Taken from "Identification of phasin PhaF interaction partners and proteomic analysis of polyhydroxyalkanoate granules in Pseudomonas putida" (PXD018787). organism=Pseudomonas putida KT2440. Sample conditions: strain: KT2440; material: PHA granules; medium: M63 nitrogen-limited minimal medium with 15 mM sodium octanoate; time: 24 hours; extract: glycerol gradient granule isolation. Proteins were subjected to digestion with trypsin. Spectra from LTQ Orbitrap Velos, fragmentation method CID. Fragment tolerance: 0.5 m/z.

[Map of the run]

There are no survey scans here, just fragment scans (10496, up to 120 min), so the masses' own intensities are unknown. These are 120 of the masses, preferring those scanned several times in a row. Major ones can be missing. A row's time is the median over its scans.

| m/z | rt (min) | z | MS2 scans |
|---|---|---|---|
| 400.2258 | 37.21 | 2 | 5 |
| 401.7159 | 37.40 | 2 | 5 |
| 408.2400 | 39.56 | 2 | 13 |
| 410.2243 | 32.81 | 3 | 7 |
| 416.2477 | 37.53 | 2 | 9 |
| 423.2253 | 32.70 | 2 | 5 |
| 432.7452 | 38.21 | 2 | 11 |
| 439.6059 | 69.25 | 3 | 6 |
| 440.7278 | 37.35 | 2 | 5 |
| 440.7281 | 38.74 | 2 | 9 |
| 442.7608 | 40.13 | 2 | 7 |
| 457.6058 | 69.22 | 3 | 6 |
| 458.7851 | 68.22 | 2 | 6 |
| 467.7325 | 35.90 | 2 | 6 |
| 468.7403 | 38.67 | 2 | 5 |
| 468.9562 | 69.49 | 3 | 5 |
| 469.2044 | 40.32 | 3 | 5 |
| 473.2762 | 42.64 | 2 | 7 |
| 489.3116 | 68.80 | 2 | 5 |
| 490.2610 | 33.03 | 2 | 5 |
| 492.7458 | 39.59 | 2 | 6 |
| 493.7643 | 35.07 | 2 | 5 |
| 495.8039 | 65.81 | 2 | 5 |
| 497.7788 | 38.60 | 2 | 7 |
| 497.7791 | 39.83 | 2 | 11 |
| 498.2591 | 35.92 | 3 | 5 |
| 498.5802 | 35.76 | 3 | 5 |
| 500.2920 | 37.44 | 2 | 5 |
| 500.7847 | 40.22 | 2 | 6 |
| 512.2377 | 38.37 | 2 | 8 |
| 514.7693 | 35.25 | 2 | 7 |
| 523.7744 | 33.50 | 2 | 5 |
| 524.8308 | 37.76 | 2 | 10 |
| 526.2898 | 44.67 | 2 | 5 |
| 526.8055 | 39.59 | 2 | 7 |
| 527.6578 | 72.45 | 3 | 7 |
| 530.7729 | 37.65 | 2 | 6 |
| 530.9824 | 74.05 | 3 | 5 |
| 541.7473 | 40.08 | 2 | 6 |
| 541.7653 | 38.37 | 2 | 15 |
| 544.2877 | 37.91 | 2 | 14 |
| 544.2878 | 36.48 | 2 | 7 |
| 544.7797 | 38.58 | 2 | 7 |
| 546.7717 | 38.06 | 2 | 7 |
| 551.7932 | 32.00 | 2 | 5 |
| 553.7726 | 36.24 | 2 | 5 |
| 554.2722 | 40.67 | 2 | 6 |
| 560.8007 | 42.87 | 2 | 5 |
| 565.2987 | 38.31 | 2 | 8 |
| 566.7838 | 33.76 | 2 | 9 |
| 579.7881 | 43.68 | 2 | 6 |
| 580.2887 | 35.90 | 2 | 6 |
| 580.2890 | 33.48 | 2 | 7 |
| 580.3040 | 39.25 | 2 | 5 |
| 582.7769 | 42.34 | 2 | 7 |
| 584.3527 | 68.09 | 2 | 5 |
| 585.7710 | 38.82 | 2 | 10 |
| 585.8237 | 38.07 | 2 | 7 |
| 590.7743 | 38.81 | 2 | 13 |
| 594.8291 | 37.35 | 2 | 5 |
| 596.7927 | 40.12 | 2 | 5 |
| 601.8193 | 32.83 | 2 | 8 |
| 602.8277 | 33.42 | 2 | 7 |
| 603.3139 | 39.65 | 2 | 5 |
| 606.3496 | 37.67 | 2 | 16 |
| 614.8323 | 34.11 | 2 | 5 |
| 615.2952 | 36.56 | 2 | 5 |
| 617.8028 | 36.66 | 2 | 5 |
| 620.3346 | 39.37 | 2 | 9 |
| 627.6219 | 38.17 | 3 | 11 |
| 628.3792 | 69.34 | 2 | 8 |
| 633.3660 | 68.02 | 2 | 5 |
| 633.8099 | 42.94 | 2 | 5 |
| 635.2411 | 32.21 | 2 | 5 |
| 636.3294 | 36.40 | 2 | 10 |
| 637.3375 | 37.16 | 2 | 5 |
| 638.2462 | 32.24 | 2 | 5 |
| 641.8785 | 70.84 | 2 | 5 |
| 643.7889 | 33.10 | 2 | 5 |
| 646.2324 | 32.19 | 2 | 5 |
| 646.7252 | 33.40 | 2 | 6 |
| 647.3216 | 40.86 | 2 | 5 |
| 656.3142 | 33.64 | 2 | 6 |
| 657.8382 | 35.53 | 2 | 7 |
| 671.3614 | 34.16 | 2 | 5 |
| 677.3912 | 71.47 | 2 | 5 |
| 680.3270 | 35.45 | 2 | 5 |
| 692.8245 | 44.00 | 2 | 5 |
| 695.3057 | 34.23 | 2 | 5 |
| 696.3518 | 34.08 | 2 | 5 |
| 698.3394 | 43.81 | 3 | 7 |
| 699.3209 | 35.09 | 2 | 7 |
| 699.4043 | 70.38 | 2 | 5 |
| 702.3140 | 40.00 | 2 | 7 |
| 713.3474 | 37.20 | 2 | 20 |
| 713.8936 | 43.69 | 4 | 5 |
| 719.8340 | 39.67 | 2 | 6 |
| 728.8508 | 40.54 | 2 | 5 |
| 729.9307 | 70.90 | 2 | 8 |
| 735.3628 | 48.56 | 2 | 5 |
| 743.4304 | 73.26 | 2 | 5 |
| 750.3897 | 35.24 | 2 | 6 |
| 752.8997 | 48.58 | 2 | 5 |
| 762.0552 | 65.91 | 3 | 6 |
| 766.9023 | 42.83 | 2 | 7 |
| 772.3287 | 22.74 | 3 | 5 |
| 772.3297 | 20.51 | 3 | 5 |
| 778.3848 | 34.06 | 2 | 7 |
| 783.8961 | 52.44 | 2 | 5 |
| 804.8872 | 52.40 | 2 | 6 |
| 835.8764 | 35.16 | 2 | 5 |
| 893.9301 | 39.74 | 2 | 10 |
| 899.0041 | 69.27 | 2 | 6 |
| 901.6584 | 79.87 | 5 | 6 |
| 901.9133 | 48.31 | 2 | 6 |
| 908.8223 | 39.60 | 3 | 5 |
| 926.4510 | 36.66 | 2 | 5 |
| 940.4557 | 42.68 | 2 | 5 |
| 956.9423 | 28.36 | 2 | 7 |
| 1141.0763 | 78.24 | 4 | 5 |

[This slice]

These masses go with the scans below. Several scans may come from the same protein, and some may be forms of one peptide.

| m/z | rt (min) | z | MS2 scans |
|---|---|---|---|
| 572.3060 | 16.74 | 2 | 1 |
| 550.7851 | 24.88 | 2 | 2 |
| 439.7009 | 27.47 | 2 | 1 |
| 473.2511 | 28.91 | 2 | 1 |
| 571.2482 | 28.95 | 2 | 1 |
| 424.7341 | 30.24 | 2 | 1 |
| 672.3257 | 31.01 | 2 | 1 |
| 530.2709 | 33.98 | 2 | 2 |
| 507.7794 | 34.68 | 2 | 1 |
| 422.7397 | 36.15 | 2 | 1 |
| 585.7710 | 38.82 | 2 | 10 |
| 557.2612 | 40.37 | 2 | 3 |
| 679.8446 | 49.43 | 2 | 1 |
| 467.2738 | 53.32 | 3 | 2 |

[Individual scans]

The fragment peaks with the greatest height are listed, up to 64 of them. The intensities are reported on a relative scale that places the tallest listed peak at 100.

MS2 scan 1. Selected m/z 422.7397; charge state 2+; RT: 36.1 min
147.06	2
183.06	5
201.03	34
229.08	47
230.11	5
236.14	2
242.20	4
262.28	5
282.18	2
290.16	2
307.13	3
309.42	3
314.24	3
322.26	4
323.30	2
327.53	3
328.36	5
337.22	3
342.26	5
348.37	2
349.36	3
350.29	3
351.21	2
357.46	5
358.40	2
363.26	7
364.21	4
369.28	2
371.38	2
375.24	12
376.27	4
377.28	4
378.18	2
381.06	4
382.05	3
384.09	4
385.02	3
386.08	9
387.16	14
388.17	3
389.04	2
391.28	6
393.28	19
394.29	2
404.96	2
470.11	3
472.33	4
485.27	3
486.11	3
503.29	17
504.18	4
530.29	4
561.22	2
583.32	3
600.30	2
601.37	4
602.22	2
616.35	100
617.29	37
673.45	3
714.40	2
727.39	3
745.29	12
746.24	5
Sequence: VEIQLDK [confident, 99%]
Peak identities:
147.06  y1
262.28  y2
375.24  y3
503.29  y4
616.35  y5
745.29  y6
229.08  b2
342.26  b3
583.32  b5
485.27  y4-H2O
727.39  y6-H2O
201.03  a2
314.24  a3
376.27  y3 isotope
504.18  y4 isotope
617.29  y5 isotope
746.24  y6 isotope

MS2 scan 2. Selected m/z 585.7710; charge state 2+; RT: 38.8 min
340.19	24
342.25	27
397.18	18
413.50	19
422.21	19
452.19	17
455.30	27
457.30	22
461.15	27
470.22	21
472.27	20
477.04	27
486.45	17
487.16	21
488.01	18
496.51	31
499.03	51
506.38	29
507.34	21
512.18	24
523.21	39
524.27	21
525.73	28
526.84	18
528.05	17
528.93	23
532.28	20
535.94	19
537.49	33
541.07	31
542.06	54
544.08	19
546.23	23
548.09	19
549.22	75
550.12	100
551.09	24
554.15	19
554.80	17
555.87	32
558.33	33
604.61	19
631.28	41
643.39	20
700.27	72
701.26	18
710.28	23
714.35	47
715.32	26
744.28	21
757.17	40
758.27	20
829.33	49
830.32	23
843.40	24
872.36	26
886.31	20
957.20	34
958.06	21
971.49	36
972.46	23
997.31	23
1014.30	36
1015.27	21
Sequence: [Carbamidomethyl]-VGQEGADYFK [likely, 80%]; VGQEGAD[Carbamidomethyl]YFK [unlikely, 5%]; something unlisted [unlikely, 15%]
Positional isomers that this scan does not fully resolve.
Peak identities, taking the likeliest candidate:
457.30  y3
643.39  y5
700.27  y6
829.33  y7
957.20  y8
1014.30  y9
342.25  b3
714.35  b7
701.26  y6 isotope
715.32  b7 isotope
830.32  y7 isotope
958.06  y8 isotope
1015.27  y9 isotope

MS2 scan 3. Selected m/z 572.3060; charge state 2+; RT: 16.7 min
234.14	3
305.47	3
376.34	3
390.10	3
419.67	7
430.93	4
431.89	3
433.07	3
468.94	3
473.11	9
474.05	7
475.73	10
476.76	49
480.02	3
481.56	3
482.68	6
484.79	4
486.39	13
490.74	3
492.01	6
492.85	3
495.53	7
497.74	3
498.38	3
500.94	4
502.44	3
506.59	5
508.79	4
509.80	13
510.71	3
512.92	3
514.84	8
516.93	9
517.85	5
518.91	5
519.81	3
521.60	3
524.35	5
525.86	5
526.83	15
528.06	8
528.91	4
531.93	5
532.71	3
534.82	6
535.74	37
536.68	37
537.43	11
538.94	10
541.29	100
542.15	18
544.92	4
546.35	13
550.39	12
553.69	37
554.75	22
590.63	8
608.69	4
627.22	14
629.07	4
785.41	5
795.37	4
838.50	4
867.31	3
Sequence: not identified

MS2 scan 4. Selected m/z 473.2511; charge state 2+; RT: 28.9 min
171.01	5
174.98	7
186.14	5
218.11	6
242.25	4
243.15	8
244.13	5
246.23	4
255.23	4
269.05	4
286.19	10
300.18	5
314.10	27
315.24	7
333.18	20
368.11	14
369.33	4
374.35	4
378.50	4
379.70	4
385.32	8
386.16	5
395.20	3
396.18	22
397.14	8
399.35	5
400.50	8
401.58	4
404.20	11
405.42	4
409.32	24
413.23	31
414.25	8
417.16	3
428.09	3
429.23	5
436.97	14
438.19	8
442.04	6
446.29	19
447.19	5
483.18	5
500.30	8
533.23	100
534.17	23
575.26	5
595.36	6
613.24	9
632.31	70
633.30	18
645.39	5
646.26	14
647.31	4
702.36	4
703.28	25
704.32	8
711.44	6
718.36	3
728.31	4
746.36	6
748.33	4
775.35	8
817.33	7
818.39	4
Sequence: GANAVSLDAK [confident, 99%]
Peak identities:
218.11  y2
333.18  y3
446.29  y4
533.23  y5
632.31  y6
703.28  y7
817.33  y8
409.32  y8^2
243.15  b3
314.10  b4
413.23  b5
500.30  b6
613.24  b7
728.31  b8
429.23  y4-NH3
395.20  b5-H2O
396.18  b5-NH3
483.18  b6-NH3
595.36  b7-H2O
286.19  a4
397.14  b5-NH3 isotope
414.25  b5 isotope
447.19  y4 isotope
534.17  y5 isotope
633.30  y6 isotope
704.32  y7 isotope
818.39  y8 isotope

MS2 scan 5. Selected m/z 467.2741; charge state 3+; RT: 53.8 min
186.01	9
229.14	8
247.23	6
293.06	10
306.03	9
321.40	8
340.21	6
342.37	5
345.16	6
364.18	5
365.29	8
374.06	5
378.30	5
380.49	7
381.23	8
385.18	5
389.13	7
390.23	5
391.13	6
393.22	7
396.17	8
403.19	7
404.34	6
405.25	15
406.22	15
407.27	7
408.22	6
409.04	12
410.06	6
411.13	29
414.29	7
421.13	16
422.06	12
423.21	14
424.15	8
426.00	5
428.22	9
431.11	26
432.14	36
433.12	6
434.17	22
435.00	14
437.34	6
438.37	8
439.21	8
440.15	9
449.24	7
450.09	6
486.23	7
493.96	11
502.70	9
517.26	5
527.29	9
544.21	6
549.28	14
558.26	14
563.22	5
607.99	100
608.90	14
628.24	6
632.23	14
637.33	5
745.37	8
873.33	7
Sequence: GKVEIQLDKIEK [confident, 99%]
Peak identities:
389.13  y3
517.26  y4
632.23  y5
745.37  y6
873.33  y7
437.34  y7^2
493.96  y8^2
558.26  y9^2
607.99  y10^2
186.01  b2
414.29  b4
527.29  b5
428.22  y7-H2O^2
396.17  b4-H2O
637.33  b6-H2O

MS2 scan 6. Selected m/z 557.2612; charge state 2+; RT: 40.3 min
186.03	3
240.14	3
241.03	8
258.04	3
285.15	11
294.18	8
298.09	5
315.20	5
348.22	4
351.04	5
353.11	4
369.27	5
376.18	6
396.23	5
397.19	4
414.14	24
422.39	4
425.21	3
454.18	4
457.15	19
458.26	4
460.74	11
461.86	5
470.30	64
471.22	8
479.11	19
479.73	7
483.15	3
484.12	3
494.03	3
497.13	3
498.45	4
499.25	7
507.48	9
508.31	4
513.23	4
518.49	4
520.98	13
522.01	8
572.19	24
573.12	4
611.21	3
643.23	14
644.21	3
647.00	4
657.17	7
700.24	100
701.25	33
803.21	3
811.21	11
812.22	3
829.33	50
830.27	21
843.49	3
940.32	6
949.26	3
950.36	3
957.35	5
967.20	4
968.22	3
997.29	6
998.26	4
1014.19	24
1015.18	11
Sequence: VGQEGADYFK [confident, 99%]
Peak identities:
294.18  y2
457.15  y3
572.19  y4
643.23  y5
700.24  y6
829.33  y7
957.35  y8
479.11  y8^2
1014.19  y9
285.15  b3
414.14  b4
657.17  b7
811.21  y7-H2O
940.32  y8-NH3
470.30  y8-H2O^2
396.23  b4-H2O
454.18  b5-NH3
803.21  b8-NH3
949.26  b9-H2O
950.36  b9-NH3
458.26  y3 isotope
573.12  y4 isotope
644.21  y5 isotope
701.25  y6 isotope
830.27  y7 isotope
1015.18  y9 isotope

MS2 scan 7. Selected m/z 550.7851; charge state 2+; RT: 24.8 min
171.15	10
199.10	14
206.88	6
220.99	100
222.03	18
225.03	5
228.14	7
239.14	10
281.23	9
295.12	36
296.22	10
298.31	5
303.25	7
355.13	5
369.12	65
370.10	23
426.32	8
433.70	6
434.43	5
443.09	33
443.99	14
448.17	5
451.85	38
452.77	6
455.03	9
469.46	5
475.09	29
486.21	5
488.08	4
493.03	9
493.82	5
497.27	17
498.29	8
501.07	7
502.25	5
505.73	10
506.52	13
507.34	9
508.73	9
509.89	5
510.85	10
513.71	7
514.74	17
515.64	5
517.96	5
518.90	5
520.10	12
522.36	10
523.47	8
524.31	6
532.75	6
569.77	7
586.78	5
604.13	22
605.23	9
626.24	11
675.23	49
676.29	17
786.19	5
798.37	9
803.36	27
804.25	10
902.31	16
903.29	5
Sequence: VVVQAEGDQR [confident, 99%]
Peak identities:
475.09  y4
604.13  y5
675.23  y6
803.36  y7
902.31  y8
451.85  y8^2
199.10  b2
426.32  b4
497.27  b5
626.24  b6
798.37  b8
786.19  y7-NH3
171.15  a2
498.29  b5 isotope
605.23  y5 isotope
676.29  y6 isotope
804.25  y7 isotope
903.29  y8 isotope

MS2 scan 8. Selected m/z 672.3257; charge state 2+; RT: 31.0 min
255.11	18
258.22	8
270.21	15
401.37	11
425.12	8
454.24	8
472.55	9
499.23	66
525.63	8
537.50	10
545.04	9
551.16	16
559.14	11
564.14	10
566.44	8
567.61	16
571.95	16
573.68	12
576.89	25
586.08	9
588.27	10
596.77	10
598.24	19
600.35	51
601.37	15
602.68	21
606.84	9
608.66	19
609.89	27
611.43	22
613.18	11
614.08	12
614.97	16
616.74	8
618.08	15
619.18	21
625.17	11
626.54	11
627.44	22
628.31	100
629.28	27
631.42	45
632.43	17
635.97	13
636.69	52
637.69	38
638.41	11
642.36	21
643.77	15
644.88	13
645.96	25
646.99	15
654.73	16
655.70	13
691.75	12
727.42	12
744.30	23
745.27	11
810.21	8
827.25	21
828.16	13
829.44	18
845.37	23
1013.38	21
Sequence: DSQGQDITPVQR [confident, 99%]
Peak identities:
499.23  y4
600.35  y5
614.97  y11^2
631.42  b6
744.30  b7
845.37  b8
613.18  b6-H2O
601.37  y5 isotope
632.43  b6 isotope
745.27  b7 isotope

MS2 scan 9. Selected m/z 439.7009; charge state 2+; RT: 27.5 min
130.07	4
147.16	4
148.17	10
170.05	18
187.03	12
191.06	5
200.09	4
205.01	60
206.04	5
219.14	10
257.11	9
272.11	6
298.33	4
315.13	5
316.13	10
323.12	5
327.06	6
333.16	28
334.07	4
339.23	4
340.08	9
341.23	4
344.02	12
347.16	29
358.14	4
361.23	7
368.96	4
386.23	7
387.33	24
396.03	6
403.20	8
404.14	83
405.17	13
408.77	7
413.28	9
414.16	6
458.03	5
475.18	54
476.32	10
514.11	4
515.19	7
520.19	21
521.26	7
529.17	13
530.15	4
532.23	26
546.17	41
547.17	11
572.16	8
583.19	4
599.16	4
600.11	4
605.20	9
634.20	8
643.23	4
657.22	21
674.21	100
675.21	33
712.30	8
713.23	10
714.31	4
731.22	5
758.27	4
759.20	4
Sequence: AFQQAQGE [confident, 99%]
Peak identities:
148.17  y1
205.01  y2
333.16  y3
404.14  y4
532.23  y5
219.14  b2
347.16  b3
475.18  b4
546.17  b5
674.21  b6
130.07  y1-H2O
187.03  y2-H2O
315.13  y3-H2O
316.13  y3-NH3
386.23  y4-H2O
514.11  y5-H2O
515.19  y5-NH3
643.23  y6-NH3
529.17  b5-NH3
657.22  b6-NH3
713.23  b7-H2O
191.06  a2
405.17  y4 isotope
476.32  b4 isotope
530.15  b5-NH3 isotope
547.17  b5 isotope
675.21  b6 isotope

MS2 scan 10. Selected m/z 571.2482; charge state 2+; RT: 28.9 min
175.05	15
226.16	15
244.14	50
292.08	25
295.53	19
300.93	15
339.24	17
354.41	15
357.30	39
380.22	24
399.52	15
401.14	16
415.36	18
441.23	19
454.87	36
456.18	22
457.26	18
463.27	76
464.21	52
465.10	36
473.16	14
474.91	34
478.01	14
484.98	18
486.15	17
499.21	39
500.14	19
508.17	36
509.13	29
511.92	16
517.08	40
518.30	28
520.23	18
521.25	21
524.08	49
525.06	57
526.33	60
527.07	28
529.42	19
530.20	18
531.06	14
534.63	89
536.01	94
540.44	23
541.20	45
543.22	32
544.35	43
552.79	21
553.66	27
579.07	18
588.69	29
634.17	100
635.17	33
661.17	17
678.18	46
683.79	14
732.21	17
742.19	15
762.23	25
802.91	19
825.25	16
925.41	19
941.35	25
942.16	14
Sequence: SEYQAVC[Carbamidomethyl]ER [likely, 80%]; something unlisted [unlikely, 20%]
Peak identities:
175.05  y1
634.17  y5
762.23  y6
925.41  y7
463.27  y7^2
380.22  b3
508.17  b4
579.07  b5
678.18  b6
661.17  b6-NH3
635.17  y5 isotope

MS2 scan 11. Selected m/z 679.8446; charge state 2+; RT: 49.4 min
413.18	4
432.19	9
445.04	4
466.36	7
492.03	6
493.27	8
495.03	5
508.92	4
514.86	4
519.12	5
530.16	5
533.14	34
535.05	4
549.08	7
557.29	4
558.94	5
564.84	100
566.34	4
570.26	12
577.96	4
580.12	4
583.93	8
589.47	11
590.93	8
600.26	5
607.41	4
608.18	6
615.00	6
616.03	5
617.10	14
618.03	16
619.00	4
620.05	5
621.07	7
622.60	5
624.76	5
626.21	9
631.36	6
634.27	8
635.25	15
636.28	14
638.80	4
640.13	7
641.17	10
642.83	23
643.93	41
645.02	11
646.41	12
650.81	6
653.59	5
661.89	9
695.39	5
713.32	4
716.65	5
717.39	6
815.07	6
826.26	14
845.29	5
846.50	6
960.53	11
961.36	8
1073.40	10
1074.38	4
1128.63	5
Sequence: DAVLDQAITGAER [confident, 99%]
Peak identities:
432.19  y4
533.14  y5
646.41  y6
717.39  y7
845.29  y8
960.53  y9
1073.40  y10
713.32  b7
826.26  b8
695.39  b7-H2O
961.36  y9 isotope
1074.38  y10 isotope

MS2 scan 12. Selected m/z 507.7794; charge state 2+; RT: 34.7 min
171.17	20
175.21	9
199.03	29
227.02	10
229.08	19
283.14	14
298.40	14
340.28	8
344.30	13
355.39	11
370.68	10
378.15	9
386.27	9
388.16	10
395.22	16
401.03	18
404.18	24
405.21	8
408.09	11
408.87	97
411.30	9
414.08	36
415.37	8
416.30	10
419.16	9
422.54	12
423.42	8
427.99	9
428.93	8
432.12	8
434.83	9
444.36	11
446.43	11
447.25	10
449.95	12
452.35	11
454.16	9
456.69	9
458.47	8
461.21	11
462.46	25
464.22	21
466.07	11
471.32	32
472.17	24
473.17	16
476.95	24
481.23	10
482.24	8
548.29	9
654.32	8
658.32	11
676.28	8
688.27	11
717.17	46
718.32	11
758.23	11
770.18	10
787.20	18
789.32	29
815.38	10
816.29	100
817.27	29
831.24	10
Sequence: VVVNDIQ[Deamidated]AR [possible, 45%]; VVVN[Deamidated]DIQAR [possible, 40%]; something unlisted [unlikely, 15%]
Positional isomers that this scan does not fully resolve.
Peak identities, taking the likeliest candidate:
175.21  y1
717.17  y6
816.29  y7
408.87  y7^2
458.47  y8^2
199.03  b2
395.22  b4-NH3
171.17  a2
718.32  y6 isotope
817.27  y7 isotope

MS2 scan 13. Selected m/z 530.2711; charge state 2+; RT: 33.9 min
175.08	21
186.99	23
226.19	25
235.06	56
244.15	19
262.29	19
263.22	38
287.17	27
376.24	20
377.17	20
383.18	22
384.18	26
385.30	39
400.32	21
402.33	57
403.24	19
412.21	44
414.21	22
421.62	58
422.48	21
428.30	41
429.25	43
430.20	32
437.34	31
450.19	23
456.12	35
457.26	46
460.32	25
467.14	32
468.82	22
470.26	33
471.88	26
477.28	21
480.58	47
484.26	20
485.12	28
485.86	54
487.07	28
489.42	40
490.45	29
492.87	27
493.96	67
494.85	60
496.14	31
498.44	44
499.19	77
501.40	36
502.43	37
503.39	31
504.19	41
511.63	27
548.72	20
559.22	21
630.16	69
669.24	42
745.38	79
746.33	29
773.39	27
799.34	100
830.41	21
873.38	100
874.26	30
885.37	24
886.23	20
Sequence: VSGADIDQVR [confident, 99%]
Peak identities:
175.08  y1
402.33  y3
630.16  y5
745.38  y6
873.38  y8
437.34  y8^2
186.99  b2
244.15  b3
885.37  b9
384.18  y3-H2O
226.19  b3-H2O
287.17  a4
403.24  y3 isotope
746.33  y6 isotope
874.26  y8 isotope

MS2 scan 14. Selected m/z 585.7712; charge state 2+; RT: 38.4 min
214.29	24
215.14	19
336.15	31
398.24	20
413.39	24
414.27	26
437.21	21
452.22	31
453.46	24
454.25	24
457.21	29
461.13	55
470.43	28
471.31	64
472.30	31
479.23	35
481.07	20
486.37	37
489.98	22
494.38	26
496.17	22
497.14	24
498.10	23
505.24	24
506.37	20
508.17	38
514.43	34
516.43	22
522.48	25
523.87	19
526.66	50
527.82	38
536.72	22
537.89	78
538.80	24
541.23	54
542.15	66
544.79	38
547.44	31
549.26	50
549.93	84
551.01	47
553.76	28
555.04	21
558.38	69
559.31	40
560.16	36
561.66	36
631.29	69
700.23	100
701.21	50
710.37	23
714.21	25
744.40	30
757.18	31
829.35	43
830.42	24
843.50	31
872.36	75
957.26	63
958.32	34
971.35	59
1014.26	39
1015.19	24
Compared with scan 6, this peptide measures about 57.02 Da heavier. The peaks in common include scan 6's y3, y6, y7, y8, y8^2 and y9. Moved by the same mass: that scan's b7 to 714.21.
Sequence: [Carbamidomethyl]-VGQEGADYFK [possible, 60%]; something unlisted [possible, 40%]
Peak identities:
457.21  y3
700.23  y6
829.35  y7
957.26  y8
479.23  y8^2
1014.26  y9
714.21  b7
555.04  y4-NH3
454.25  b4-NH3
701.21  y6 isotope
830.42  y7 isotope
958.32  y8 isotope
1015.19  y9 isotope

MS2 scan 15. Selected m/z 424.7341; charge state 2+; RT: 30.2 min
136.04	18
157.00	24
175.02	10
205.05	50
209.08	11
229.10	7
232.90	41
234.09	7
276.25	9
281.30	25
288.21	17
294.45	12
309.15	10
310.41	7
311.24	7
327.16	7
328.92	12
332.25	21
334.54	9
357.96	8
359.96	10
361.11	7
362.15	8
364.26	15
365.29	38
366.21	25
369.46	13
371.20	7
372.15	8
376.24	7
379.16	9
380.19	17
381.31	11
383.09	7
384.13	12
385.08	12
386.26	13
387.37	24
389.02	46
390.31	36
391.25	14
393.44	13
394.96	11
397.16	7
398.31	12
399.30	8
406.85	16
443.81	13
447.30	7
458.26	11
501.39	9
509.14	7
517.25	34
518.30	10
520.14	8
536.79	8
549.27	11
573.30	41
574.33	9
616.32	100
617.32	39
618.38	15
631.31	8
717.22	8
Sequence: TMVIQTR [likely, 65%]; something unlisted [unlikely, 35%]
Peak identities:
175.02  y1
276.25  y2
517.25  y4
616.32  y5
332.25  b3
573.30  b5
205.05  a2
518.30  y4 isotope
574.33  b5 isotope
617.32  y5 isotope

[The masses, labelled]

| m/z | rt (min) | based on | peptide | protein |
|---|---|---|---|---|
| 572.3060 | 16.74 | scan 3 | unknown | - |
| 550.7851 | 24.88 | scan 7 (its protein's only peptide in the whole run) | VVVQAEGDQR | mexB (rests on one peptide) |
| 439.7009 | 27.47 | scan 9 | AFQQAQGE | SnoaL-like domain-containing protein (Q88P82) |
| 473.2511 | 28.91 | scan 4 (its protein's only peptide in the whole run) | GANAVSLDAK | mraZ (rests on one peptide) |
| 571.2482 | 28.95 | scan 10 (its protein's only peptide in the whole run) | SEYQAVC[Carbamidomethyl]ER (uncertain) | 2-dehydropantoate 2-reductase (Q88KG5), if the peptide is right (rests on one peptide) |
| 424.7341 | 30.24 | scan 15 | TMVIQTR (uncertain) | RND efflux transporter (Q88CK7), if the peptide is right |
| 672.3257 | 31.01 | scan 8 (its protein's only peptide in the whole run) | DSQGQDITPVQR | thiL (rests on one peptide) |
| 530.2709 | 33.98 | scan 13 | VSGADIDQVR | RND efflux transporter (Q88CK7) |
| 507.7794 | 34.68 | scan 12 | VVVNDIQ[Deamidated]AR (site uncertain) | SnoaL-like domain-containing protein (Q88P82) |
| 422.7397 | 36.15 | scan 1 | VEIQLDK | Poly granule-associated protein (Q88D20) |
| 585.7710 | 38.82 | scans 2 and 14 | [Carbamidomethyl]-VGQEGADYFK (site uncertain) | Poly granule-associated protein (Q88D20) |
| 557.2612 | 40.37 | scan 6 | VGQEGADYFK | Poly granule-associated protein (Q88D20) |
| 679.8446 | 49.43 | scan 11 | DAVLDQAITGAER | Polyphosphate kinase-2-related domain-containing protein (Q88M23) |
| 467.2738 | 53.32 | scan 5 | GKVEIQLDKIEK | Poly granule-associated protein (Q88D20) |

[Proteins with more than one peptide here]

- Scans 1, 2, 5 and 6: 3 peptides of Poly granule-associated protein (PP_5008, Q88D20). These scans cover residues 37-46 and 86-97 of its 139 residues. Scan 14 may belong here too.
- Scans 9 and 12: 2 peptides of SnoaL-like domain-containing protein (PP_0971, Q88P82). These scans cover residues 91-99 and 151-158 of its 158 residues.